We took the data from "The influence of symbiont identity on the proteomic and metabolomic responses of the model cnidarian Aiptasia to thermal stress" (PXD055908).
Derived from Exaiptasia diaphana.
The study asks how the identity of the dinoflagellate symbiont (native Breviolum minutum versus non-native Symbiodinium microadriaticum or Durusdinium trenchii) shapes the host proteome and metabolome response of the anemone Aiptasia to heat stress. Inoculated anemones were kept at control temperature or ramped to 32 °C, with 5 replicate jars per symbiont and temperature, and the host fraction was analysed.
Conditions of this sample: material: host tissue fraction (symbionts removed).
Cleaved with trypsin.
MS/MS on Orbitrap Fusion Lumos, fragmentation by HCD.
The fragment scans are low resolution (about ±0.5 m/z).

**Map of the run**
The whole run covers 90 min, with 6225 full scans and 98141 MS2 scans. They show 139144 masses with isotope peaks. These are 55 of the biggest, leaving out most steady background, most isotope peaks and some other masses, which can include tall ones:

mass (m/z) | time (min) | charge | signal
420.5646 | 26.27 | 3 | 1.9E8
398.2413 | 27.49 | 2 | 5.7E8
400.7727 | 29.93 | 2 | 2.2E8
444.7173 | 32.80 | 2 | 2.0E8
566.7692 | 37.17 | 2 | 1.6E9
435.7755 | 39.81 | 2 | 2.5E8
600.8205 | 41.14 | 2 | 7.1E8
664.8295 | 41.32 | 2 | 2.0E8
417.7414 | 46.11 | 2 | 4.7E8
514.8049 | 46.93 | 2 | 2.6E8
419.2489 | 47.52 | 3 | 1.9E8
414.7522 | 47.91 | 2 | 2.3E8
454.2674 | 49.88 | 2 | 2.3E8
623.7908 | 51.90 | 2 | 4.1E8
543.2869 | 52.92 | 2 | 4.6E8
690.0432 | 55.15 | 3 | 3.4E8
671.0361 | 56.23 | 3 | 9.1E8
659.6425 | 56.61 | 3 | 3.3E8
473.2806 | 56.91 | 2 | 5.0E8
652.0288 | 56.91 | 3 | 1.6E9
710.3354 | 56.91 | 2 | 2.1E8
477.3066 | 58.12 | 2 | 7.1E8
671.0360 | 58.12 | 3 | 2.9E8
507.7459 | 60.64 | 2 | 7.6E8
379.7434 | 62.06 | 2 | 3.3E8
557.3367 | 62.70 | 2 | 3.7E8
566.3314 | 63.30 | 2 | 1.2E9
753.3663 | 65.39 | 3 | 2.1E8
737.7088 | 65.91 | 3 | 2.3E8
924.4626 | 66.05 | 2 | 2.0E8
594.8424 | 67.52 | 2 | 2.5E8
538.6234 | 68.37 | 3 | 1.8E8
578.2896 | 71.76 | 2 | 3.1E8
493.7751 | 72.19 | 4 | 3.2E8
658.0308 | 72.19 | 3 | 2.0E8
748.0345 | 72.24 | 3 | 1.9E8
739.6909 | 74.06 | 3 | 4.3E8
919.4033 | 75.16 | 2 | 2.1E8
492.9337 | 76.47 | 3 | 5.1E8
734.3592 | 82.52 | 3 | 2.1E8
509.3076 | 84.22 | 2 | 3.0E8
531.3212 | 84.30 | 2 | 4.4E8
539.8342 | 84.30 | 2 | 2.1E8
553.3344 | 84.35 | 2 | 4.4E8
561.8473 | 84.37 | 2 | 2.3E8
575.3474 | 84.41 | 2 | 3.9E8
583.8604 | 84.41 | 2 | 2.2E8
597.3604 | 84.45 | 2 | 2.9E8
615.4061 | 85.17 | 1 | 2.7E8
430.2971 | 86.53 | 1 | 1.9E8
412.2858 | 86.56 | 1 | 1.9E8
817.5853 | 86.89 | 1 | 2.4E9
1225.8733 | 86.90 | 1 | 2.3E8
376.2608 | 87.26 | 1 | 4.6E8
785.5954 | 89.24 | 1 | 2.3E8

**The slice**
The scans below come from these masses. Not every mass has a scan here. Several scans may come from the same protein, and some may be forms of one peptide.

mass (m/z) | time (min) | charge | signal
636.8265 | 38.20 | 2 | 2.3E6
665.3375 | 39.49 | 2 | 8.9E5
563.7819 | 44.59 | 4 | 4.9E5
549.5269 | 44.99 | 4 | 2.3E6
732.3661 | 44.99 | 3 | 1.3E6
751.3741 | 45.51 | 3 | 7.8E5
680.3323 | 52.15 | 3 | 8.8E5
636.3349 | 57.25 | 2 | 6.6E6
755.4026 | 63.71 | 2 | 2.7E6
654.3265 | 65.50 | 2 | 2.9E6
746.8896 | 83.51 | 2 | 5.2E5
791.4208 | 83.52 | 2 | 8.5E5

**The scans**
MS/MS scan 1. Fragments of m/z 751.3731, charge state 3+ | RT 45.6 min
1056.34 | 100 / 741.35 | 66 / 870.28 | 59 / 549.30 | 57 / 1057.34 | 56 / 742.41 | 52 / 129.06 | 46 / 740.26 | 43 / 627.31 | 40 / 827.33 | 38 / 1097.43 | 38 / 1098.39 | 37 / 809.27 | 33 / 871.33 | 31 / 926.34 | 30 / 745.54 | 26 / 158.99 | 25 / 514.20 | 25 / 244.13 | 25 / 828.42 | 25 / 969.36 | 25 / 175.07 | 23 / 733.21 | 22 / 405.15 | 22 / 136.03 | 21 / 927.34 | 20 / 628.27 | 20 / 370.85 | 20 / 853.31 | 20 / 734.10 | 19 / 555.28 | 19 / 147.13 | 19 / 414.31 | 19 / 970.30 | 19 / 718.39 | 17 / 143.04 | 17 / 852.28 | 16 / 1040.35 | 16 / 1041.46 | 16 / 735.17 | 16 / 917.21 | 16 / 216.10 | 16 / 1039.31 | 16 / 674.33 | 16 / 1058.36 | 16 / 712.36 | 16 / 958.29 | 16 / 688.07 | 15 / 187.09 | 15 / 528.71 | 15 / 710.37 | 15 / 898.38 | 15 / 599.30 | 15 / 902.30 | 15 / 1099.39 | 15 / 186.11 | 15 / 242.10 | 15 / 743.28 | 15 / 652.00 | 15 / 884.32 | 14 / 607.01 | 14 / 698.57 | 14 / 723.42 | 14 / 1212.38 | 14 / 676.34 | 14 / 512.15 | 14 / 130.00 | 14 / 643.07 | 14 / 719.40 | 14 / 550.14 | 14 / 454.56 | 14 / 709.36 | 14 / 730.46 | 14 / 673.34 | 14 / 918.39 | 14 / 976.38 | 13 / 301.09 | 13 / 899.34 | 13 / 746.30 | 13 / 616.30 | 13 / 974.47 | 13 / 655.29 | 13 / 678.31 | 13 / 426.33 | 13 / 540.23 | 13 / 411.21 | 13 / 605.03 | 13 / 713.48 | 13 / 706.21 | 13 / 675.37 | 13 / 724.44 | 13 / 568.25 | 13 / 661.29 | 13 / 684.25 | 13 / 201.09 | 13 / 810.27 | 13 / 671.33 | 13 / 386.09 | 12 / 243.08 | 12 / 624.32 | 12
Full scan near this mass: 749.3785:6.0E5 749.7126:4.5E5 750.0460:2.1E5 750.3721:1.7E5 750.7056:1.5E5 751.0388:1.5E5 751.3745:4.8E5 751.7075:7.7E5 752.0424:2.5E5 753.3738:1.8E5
Leading candidate: [Carbamidomethyl]-RGDQLLSVNGVSVEGENHER
How sure: 0.35
Other candidates: RGD[Carbamidomethyl]QLLSVNGVSVEGENHER, 0.30
From: Protein lin-7 homolog (A0A913Y0U6), if the peptide is right
Marked peaks under the best match: y1 (175.07); y4 (555.28); y5 (684.25); y6 (741.35); y7 (870.28); y8 (969.36); y9 (1056.34); y11 (1212.38); b2^2+ (136.03); b3 (386.09); b4 (514.20); b5 (627.31); b6 (740.26); b7 (827.33); b7^2+ (414.31); b8 (926.34); b10 (1097.43); b10^2+ (549.30); y7-H2O (852.28); y7-NH3 (853.31); b7-H2O (809.27); a6 (712.36); parent-H2O^3+ (745.54); b5 isotope (628.27); b7-H2O isotope (810.27); b7 isotope (828.42); y7 isotope (871.33); b8 isotope (927.34); y8 isotope (970.30); y9 isotope (1057.34)

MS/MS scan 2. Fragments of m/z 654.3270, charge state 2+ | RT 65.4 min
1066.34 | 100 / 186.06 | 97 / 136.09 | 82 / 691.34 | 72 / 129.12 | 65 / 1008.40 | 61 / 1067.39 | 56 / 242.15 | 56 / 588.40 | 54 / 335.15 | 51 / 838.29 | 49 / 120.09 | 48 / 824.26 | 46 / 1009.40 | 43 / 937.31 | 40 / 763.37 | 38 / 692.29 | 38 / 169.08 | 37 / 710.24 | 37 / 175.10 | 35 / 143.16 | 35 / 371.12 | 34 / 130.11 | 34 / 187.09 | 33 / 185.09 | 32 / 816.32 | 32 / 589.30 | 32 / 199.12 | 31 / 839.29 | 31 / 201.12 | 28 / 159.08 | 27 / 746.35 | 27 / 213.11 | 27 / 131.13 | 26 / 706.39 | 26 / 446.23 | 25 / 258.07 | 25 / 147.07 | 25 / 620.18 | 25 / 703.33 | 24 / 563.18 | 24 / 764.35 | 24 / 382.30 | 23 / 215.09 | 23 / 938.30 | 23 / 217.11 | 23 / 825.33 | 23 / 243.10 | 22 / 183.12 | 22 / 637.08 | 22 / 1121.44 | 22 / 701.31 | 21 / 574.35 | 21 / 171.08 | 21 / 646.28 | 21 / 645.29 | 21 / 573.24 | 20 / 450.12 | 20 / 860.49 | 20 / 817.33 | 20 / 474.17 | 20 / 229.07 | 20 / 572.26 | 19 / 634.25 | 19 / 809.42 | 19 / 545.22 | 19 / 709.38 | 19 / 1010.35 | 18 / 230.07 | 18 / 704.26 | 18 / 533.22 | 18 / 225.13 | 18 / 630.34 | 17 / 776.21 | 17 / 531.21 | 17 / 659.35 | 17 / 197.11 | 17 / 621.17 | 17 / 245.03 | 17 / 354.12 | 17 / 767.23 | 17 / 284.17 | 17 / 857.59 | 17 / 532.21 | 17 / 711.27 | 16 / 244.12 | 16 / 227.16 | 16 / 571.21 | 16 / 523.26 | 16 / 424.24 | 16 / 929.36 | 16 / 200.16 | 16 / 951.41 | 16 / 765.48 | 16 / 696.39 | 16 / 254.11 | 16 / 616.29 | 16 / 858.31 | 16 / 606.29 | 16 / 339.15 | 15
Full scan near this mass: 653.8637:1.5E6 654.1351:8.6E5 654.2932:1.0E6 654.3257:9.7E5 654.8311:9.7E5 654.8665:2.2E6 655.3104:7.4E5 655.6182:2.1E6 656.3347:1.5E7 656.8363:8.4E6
Leading candidate: IQELNFLDC[Carbamidomethyl]R
How sure: 0.99
From: Ras GTPase-activating protein-binding protein 2 (A0A913XIW7)
Marked peaks: y1 (175.10); y2 (335.15); y3 (450.12); y4 (563.18); y5 (710.24); y6 (824.26); y7 (937.31); y8 (1066.34); b2 (242.15); b3 (371.12); b7 (858.31); y4-H2O (545.22); b2-NH3 (225.13); b3-NH3 (354.12); parent-H2O^2+ (645.29); imm(F) (120.09); y5 isotope (711.27); y6 isotope (825.33); y7 isotope (938.30); y8 isotope (1067.39)

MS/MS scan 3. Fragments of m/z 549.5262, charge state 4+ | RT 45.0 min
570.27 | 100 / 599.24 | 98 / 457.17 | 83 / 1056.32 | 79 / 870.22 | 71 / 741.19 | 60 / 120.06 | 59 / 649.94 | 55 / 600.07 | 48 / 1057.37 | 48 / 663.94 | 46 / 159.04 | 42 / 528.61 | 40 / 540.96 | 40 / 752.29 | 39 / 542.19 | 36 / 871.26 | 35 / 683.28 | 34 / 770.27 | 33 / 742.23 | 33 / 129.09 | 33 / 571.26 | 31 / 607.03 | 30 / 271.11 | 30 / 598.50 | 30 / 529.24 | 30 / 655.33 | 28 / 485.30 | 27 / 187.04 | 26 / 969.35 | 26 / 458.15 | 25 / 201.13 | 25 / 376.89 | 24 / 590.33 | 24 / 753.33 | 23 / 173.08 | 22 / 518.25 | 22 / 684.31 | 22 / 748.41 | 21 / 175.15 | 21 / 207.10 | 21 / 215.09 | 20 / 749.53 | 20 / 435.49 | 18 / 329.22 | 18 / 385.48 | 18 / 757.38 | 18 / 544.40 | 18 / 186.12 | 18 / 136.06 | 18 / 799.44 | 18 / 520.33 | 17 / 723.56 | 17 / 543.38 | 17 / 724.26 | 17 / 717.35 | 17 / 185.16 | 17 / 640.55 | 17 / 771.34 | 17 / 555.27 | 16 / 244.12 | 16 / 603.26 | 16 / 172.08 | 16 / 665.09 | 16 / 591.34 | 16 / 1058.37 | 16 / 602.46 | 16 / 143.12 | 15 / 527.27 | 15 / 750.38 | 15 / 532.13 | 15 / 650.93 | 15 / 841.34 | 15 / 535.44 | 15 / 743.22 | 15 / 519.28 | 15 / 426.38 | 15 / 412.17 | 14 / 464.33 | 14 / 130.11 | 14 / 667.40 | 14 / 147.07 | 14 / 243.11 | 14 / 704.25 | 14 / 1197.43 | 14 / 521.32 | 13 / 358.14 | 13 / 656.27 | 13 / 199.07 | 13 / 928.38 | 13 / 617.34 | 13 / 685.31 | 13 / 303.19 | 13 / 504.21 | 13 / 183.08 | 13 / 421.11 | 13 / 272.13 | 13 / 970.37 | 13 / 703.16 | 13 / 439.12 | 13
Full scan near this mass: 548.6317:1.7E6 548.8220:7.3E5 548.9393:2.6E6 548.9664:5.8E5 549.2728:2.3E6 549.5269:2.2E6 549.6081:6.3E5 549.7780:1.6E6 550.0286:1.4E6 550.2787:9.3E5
Leading candidate: RGDQLLSVNGVSVEGENHER
How sure: 0.99
From: Protein lin-7 homolog (A0A913Y0U6)
Marked peaks: y4 (555.27); y6 (741.19); y7 (870.22); y8 (969.35); y8^2+ (485.30); y9 (1056.32); y9^2+ (528.61); y11^2+ (607.03); y12^2+ (663.94); b4 (457.17); b6 (683.28); b7 (770.27); b4-H2O (439.12); b7-H2O (752.29); a1 (129.09); a8 (841.34); b11^2+ or b5 (570.27); b4 isotope (458.15); y6 isotope (742.23); b7-H2O isotope (753.33); b7 isotope (771.34); y7 isotope (871.26); y8 isotope (970.37); y9 isotope (1057.37)

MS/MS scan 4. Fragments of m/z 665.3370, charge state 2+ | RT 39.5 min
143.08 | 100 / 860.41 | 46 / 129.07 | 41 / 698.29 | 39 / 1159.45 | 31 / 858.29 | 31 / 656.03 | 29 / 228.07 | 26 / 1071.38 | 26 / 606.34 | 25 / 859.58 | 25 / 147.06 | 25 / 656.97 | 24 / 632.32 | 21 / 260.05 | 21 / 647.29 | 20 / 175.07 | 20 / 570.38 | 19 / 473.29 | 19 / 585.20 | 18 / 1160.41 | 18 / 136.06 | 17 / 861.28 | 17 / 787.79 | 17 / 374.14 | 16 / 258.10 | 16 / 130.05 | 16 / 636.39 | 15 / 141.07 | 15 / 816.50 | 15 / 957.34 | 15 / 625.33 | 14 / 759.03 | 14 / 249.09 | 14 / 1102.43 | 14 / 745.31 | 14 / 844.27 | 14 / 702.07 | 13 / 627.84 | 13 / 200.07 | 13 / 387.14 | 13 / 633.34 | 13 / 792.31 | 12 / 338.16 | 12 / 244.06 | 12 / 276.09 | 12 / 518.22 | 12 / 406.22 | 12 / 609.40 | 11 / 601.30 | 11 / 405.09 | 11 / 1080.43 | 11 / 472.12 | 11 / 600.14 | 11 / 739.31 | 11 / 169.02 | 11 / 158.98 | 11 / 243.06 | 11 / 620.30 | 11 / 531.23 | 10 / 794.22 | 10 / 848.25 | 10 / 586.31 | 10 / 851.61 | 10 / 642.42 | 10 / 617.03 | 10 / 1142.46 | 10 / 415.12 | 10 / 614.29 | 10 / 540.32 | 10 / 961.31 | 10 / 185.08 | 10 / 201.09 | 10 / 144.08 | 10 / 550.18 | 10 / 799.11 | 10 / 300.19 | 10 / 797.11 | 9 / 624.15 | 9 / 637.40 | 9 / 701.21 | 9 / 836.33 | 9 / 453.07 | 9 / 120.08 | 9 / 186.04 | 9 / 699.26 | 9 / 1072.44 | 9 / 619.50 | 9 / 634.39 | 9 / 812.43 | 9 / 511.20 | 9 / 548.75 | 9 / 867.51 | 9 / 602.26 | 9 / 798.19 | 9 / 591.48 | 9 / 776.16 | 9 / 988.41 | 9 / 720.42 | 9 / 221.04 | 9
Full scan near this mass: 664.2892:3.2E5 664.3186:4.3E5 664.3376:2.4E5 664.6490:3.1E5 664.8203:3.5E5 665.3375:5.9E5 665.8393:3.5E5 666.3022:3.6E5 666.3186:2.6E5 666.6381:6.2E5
Leading candidate: [Carbamidomethyl]-IGNQDINIEEK
How sure: 0.85
From: Ras GTPase-activating protein-binding protein 2 (A0A913XIW7)
Marked peaks: y1 (147.06); y2 (276.09); y3 (405.09); y4 (518.22); y5 (632.32); y6 (745.31); y7 (860.41); y8 (988.41); y9 (1102.43); y10 (1159.45); b2 (228.07); b5 (585.20); b6 (698.29); b7 (812.43); y1-H2O (129.07); y2-H2O (258.10); y3-H2O (387.14); y5-H2O (614.29); y10-NH3 (1142.46); b4-NH3 (453.07); a1 (143.08); a2 (200.07); b6 isotope (699.26); y7 isotope (861.28); y10 isotope (1160.41)

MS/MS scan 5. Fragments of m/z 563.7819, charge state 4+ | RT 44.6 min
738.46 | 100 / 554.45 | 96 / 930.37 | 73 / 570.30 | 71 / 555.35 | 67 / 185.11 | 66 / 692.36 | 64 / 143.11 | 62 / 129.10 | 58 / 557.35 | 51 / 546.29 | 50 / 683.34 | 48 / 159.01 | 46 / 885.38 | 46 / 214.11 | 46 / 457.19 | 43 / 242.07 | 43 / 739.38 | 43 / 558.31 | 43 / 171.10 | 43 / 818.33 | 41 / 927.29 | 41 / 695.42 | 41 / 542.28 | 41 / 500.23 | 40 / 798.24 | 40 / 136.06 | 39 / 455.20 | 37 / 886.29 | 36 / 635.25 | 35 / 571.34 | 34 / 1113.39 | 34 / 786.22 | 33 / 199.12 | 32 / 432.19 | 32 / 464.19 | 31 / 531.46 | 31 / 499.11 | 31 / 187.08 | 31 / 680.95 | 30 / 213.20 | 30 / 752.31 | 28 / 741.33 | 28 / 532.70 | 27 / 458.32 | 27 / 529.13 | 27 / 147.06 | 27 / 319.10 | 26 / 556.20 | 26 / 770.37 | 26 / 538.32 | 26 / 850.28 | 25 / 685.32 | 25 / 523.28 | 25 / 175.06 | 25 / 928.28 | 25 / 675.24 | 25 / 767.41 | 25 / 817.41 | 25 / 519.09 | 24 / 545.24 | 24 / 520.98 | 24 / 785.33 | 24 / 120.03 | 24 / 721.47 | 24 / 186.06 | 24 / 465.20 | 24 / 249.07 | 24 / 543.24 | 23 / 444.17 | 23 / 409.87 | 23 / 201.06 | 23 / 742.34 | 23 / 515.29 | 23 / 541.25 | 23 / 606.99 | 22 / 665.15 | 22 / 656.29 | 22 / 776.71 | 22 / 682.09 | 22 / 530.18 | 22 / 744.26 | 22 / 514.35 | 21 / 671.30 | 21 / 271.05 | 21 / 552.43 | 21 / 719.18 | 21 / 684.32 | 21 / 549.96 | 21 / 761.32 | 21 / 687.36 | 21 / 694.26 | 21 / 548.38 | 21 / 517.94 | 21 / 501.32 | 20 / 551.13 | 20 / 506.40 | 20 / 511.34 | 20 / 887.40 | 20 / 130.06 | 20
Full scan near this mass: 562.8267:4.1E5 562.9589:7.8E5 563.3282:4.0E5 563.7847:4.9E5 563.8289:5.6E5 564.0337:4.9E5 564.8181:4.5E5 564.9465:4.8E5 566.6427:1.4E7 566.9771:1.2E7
Leading candidate: RGDQLLSVNGVSVEGE[Carbamidomethyl]NHER
How sure: 0.40
Other candidates: RGDQLLSVNGVSVE[Carbamidomethyl]GENHER, 0.30
From: Protein lin-7 homolog (A0A913Y0U6), if the peptide is right
Marked peaks under the best match: y1 (175.06); y5 (741.33); y6 (798.24); y7 (927.29); y7^2+ (464.19); y9 (1113.39); y9^2+ (557.35); y10^2+ (606.99); y11^2+ (635.25); y12^2+ (692.36); y14^2+ (785.33); b2 (214.11); b4 (457.19); b6 (683.34); b7 (770.37); b10^2+ (520.98); a1 (129.10); b5 or b11^2+ (570.30); b6 isotope (684.32); y7 isotope (928.28)

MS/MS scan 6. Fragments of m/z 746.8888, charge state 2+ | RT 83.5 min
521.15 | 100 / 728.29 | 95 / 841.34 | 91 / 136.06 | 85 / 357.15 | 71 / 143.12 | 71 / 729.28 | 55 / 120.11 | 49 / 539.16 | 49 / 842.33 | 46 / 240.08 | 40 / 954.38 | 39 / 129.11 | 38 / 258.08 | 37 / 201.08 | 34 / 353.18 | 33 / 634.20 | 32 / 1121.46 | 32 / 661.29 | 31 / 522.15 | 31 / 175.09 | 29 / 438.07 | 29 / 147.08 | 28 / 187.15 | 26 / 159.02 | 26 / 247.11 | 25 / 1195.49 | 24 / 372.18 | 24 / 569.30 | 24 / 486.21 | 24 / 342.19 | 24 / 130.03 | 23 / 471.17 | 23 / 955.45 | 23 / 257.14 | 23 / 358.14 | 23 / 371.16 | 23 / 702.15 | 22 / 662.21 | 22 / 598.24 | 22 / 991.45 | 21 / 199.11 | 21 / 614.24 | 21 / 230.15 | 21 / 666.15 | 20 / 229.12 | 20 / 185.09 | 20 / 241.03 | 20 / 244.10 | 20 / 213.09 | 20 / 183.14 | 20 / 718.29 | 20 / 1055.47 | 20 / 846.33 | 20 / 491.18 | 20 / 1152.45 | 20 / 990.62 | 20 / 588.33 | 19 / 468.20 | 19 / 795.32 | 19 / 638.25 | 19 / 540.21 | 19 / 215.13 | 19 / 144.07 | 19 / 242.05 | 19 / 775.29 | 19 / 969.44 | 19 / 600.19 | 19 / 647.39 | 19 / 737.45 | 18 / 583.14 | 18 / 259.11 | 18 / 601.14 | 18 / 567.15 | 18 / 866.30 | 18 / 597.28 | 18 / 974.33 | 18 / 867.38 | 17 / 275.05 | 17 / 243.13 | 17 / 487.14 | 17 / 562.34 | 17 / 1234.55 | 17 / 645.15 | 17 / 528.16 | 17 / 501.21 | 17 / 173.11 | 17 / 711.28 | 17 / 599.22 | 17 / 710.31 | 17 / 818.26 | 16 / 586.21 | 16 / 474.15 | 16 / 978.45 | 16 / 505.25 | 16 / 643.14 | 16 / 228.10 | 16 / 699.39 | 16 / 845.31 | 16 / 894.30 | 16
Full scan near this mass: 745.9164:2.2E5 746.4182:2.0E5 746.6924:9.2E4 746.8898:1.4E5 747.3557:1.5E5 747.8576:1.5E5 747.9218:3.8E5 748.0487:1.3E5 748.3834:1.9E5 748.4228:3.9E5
Leading candidate: [Gln->pyro-Glu]-QYYTLLNQEPLK
How sure: 0.99
From: Ras GTPase-activating protein-binding protein 2 (A0A913XIW7)
Marked peaks: y1 (147.08); y3 (357.15); y4 (486.21); y5 (614.24); y6 (728.29); y7 (841.34); y8 (954.38); y9 (1055.47); b2 (275.05); b3 (438.07); b4 (539.16); y1-H2O (129.11); y4-H2O (468.20); y5-NH3 (597.28); y6-H2O (710.31); y6-NH3 (711.28); b2-NH3 (258.08); b4-H2O (521.15); b5-H2O (634.20); a2 (247.11); imm(Y) (136.06); y3 isotope (358.14); b4-H2O isotope (522.15); b4 isotope (540.21); y6 isotope (729.28); y7 isotope (842.33); y8 isotope (955.45)

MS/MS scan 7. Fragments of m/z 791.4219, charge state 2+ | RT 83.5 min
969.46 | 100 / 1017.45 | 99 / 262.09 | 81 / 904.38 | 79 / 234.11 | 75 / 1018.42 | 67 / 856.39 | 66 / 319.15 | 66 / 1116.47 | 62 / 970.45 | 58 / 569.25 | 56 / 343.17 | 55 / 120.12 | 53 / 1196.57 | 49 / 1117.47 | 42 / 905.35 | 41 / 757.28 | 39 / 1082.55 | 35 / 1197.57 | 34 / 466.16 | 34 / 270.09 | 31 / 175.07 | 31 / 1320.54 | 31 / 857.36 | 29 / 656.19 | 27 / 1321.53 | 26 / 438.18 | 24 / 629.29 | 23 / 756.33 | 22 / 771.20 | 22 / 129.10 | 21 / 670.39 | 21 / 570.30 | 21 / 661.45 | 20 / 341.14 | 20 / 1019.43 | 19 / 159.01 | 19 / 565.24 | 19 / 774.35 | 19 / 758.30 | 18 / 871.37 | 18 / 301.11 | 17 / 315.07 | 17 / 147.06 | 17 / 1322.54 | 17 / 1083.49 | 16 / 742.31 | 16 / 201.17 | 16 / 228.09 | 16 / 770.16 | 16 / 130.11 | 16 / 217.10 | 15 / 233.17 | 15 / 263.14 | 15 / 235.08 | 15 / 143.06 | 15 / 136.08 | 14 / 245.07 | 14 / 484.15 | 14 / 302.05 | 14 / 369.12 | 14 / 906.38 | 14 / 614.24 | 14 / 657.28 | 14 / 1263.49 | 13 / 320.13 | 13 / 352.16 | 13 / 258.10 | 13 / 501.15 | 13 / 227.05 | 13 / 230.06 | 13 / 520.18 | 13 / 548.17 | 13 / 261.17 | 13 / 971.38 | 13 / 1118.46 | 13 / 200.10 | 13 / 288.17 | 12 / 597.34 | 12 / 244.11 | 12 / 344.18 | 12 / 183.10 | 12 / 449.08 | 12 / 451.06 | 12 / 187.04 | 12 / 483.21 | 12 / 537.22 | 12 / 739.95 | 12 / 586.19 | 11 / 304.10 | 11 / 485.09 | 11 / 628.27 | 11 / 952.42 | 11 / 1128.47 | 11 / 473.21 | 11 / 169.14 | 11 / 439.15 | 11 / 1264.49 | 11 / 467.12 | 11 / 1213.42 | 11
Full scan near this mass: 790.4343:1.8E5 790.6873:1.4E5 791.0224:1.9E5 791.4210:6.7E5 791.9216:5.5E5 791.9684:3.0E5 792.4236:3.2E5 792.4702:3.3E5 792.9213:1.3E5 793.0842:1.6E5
Leading candidate: NFGFVIFTSPEPVK
How sure: 0.99
From: Ras GTPase-activating protein-binding protein 2 (A0A913XIW7)
Marked peaks: y1 (147.06); y3 (343.17); y5 (569.25); y6 (656.19); y7 (757.28); y8 (904.38); y9 (1017.45); y10 (1116.47); y11 (1263.49); y12 (1320.54); b2 (262.09); b3 (319.15); b4 (466.16); b5 (565.24); y2-H2O (228.09); b2-H2O (244.11); b2-NH3 (245.07); b3-H2O (301.11); b4-NH3 (449.08); b5-NH3 (548.17); a2 (234.11); a4 (438.18); a5 (537.22); imm(F) (120.12); b4 isotope (467.12); y5 isotope (570.30); y6 isotope (657.28); y7 isotope (758.30); y8 isotope (905.35); y9 isotope (1018.42); y10 isotope (1117.47); y11 isotope (1264.49); y12 isotope (1321.53)

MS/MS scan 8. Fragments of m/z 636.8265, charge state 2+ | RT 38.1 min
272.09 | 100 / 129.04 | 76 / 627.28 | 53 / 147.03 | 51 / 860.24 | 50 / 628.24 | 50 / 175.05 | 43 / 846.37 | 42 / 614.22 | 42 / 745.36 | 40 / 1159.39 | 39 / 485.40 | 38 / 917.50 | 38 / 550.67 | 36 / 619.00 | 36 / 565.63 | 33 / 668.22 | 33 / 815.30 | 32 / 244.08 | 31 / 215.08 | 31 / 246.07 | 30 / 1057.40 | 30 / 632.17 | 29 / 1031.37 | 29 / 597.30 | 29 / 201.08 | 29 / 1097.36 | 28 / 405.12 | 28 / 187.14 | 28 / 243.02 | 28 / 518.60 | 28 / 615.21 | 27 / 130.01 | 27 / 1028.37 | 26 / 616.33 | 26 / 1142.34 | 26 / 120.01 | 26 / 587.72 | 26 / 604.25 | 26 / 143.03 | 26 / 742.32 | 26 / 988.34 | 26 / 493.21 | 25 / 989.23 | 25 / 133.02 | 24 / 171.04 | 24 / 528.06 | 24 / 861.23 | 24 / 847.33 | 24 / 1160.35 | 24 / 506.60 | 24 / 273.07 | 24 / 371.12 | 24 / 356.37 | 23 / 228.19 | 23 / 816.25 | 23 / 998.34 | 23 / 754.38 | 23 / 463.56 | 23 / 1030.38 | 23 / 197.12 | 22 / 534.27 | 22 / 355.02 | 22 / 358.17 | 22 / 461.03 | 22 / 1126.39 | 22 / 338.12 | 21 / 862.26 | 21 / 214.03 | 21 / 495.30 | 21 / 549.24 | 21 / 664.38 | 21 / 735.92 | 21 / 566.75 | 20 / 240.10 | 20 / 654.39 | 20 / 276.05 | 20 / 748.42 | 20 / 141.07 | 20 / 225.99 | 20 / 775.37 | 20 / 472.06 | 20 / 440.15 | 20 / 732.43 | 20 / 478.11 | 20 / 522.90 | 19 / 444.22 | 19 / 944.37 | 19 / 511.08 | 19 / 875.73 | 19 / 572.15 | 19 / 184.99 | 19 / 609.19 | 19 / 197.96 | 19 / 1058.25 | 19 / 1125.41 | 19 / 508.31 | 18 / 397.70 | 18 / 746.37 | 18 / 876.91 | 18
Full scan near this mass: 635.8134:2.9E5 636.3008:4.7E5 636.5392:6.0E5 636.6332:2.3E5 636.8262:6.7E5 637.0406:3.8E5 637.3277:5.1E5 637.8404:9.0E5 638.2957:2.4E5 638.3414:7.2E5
Relative to scan 4, this peptide measures about 57.02 Da lighter. Recurring here: scan 4's y1, y2, y3, y5, y6, y7, y8 and y10. Moved by the same mass: scan 4's b2 to 171.04, b5 to 528.06.
Leading candidate: IGNQDINIEEK
How sure: 0.99
From: Ras GTPase-activating protein-binding protein 2 (A0A913XIW7)
Marked peaks: y1 (147.03); y2 (276.05); y3 (405.12); y5 (632.17); y6 (745.36); y7 (860.24); y8 (988.34); y10 (1159.39); b2 (171.04); b5 (528.06); b10 (1126.39); y1-H2O (129.04); b5-NH3 (511.08); a2 (143.03); y6 isotope (746.37); y7 isotope (861.23); y10 isotope (1160.35)

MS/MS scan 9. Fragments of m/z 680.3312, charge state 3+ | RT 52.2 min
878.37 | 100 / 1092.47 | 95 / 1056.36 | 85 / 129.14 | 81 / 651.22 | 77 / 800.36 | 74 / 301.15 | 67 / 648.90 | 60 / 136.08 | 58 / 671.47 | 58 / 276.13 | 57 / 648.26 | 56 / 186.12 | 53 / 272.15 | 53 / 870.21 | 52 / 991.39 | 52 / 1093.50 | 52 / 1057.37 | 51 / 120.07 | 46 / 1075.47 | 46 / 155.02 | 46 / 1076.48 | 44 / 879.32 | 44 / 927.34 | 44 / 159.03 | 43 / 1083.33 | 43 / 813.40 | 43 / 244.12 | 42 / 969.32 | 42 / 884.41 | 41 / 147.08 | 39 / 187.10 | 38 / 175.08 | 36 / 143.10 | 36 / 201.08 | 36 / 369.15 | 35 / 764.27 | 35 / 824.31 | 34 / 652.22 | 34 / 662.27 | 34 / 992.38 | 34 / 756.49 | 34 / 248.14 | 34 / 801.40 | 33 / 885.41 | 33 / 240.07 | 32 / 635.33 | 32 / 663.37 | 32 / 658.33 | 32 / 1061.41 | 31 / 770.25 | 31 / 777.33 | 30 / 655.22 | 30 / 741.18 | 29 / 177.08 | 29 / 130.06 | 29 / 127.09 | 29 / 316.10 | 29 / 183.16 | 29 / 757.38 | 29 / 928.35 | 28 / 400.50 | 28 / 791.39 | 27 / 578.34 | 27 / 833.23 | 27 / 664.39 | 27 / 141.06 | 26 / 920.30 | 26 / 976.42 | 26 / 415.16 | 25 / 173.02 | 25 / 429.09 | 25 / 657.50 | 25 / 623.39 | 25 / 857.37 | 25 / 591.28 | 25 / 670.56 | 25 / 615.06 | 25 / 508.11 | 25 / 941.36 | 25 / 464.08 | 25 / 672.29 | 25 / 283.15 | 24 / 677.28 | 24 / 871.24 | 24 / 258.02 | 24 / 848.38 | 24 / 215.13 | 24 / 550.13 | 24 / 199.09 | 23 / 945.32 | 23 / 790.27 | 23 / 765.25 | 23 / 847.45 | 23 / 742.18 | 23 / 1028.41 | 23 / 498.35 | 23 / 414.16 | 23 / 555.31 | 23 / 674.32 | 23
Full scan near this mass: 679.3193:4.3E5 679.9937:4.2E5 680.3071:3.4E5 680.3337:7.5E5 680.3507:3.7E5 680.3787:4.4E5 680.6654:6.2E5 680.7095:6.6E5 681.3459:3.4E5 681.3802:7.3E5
Relative to scan 3, this peptide measures about 156.10 Da lighter. The peaks in common include scan 3's y4, y6, y7, y8 and y9. Shifted by that mass: that scan's b4 to 301.15 (b3 here).
Leading candidate: GDQLLSVNGVSVEGENHER
How sure: 0.99
From: Protein lin-7 homolog (A0A913Y0U6)
Marked peaks: y1 (175.08); y4 (555.31); y6 (741.18); y7 (870.21); y8 (969.32); y9 (1056.36); y10^2+ (578.34); y15^2+ (813.40); y18^2+ (991.39); b2 (173.02); b3 (301.15); b4 (414.16); b9 (884.41); parent-H2O^3+ (674.32); y7 isotope (871.24); y9 isotope (1057.37)

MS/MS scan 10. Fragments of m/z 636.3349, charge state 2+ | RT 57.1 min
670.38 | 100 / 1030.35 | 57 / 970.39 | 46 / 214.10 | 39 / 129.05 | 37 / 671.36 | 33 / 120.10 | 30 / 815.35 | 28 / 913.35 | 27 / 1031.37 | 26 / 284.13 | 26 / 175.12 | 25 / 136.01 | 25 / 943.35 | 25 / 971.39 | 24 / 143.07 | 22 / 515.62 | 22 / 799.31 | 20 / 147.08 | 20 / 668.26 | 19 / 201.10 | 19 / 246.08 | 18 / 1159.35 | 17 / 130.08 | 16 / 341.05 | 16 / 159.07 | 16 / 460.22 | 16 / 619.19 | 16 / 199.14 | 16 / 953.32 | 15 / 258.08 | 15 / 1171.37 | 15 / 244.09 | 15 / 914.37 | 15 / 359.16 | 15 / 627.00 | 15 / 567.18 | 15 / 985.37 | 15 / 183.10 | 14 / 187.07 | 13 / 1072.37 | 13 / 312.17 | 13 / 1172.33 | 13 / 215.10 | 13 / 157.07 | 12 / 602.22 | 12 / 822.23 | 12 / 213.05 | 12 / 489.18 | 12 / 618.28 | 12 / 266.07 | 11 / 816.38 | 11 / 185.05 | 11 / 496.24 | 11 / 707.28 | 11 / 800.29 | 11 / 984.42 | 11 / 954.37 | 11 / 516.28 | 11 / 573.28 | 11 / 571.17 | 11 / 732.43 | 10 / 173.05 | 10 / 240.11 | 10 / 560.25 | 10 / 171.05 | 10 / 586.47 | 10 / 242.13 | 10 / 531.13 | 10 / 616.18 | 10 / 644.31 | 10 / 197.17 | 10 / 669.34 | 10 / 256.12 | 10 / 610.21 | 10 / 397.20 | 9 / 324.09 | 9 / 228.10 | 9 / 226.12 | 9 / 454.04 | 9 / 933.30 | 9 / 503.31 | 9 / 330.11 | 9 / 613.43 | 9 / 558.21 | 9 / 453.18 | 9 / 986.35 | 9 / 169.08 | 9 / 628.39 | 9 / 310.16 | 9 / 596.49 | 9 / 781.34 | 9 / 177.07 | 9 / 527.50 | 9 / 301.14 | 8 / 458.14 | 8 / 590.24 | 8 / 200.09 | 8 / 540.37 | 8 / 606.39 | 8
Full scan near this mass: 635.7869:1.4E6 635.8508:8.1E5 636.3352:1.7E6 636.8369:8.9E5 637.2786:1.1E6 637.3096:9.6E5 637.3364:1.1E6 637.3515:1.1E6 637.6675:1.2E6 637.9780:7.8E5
Leading candidate: [Acetyl]-ASTGNEPLTLAR
How sure: 0.99
From: Protein lin-7 homolog (A0A913Y0U6)
Marked peaks: y1 (175.12); y2 (246.08); y4 (460.22); y5 (573.28); y6 (670.38); y7 (799.31); y9 (970.39); b2 (201.10); b6 (602.22); y1-H2O (157.07); y2-H2O (228.10); b2-H2O (183.10); b3-H2O (284.13); a2 (173.05); y3 or b4 (359.16); y8 or b9 (913.35); y6 isotope (671.36); y7 isotope (800.29); y9 isotope (971.39)

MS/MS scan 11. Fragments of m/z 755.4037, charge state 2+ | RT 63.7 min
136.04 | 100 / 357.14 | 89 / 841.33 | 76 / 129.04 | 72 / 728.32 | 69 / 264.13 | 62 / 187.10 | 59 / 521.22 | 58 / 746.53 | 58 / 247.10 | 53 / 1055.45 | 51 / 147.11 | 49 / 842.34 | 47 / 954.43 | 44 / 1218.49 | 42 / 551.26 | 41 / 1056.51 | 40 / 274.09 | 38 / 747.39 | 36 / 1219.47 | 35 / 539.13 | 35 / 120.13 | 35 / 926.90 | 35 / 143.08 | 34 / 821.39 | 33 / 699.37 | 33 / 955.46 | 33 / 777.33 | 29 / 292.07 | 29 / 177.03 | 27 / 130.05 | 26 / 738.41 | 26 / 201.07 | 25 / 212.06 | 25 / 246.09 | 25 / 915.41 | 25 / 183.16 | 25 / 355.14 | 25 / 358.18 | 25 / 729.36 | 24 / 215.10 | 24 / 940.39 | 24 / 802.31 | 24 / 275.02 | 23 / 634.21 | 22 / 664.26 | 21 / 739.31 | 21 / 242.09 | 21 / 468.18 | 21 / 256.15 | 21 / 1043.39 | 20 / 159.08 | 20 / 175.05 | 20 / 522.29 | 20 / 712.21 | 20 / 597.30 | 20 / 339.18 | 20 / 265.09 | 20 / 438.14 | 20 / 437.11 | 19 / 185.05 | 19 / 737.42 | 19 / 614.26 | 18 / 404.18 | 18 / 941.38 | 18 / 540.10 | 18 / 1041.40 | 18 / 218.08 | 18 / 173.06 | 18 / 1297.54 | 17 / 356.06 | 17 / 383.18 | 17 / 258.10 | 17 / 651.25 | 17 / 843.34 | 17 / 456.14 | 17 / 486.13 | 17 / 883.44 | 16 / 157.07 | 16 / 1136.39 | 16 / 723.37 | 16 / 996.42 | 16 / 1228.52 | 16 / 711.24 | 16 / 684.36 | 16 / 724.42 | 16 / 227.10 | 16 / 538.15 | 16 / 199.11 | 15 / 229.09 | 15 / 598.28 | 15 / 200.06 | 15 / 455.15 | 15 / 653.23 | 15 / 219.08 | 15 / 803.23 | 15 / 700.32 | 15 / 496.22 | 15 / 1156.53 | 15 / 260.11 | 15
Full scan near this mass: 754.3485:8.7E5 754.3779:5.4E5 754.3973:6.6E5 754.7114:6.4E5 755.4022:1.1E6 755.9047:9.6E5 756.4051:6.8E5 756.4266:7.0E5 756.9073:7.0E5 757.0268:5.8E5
Relative to scan 6, this peptide measures about 17.03 Da heavier. Recurring here: that scan's y1, y3, y4, y5, y6, y7, y8 and y9. Shifted by that mass: scan 6's b2 to 292.07, b3 to 455.15.
Leading candidate: QYYTLLNQEPLK
How sure: 0.99
From: Ras GTPase-activating protein-binding protein 2 (A0A913XIW7)
Marked peaks: y1 (147.11); y2 (260.11); y3 (357.14); y4 (486.13); y5 (614.26); y6 (728.32); y7 (841.33); y8 (954.43); y9 (1055.45); y10 (1218.49); b2 (292.07); b3 (455.15); y1-H2O (129.04); y2-H2O (242.09); y3-H2O (339.18); y4-H2O (468.18); y6-NH3 (711.24); b2-H2O (274.09); b3-H2O (437.11); b3-NH3 (438.14); b4-H2O (538.15); b4-NH3 (539.13); b5-H2O (651.25); b9-NH3 (1136.39); a2 (264.13); a8 (996.42); parent-H2O^2+ (746.53); imm(Y) (136.04); y3 isotope (358.18); y6 isotope (729.36); y7 isotope (842.34); y8 isotope (955.46); y9 isotope (1056.51); y10 isotope (1219.47)

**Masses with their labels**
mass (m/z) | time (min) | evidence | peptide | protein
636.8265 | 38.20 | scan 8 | IGNQDINIEEK | Ras GTPase-activating protein-binding protein 2 (A0A913XIW7)
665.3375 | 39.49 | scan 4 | [Carbamidomethyl]-IGNQDINIEEK | Ras GTPase-activating protein-binding protein 2 (A0A913XIW7)
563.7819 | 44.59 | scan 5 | RGDQLLSVNGVSVEGE[Carbamidomethyl]NHER (only a guess) | Protein lin-7 homolog (A0A913Y0U6), if the peptide is right
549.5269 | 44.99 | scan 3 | RGDQLLSVNGVSVEGENHER | Protein lin-7 homolog (A0A913Y0U6)
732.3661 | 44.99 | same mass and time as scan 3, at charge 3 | RGDQLLSVNGVSVEGENHER | Protein lin-7 homolog (A0A913Y0U6)
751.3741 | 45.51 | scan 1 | [Carbamidomethyl]-RGDQLLSVNGVSVEGENHER (only a guess) | Protein lin-7 homolog (A0A913Y0U6), if the peptide is right
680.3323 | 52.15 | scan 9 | GDQLLSVNGVSVEGENHER | Protein lin-7 homolog (A0A913Y0U6)
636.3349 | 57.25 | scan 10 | [Acetyl]-ASTGNEPLTLAR | Protein lin-7 homolog (A0A913Y0U6)
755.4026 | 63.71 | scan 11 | QYYTLLNQEPLK | Ras GTPase-activating protein-binding protein 2 (A0A913XIW7)
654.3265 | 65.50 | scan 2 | IQELNFLDC[Carbamidomethyl]R | Ras GTPase-activating protein-binding protein 2 (A0A913XIW7)
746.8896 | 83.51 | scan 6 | [Gln->pyro-Glu]-QYYTLLNQEPLK | Ras GTPase-activating protein-binding protein 2 (A0A913XIW7)
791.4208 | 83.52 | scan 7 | NFGFVIFTSPEPVK | Ras GTPase-activating protein-binding protein 2 (A0A913XIW7)

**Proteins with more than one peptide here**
- Scans 2, 4, 6, 7, 8 and 11: 4 peptides of Ras GTPase-activating protein-binding protein 2 (A0A913XIW7). These scans cover residues 25-36, 70-79, 395-408 and 418-428 of its 496 residues.
- Scans 3, 9 and 10: 3 peptides of Protein lin-7 homolog (A0A913Y0U6). These scans cover residues 2-13 and 137-156 of its 195 residues. Scans 1 and 5 may belong here too.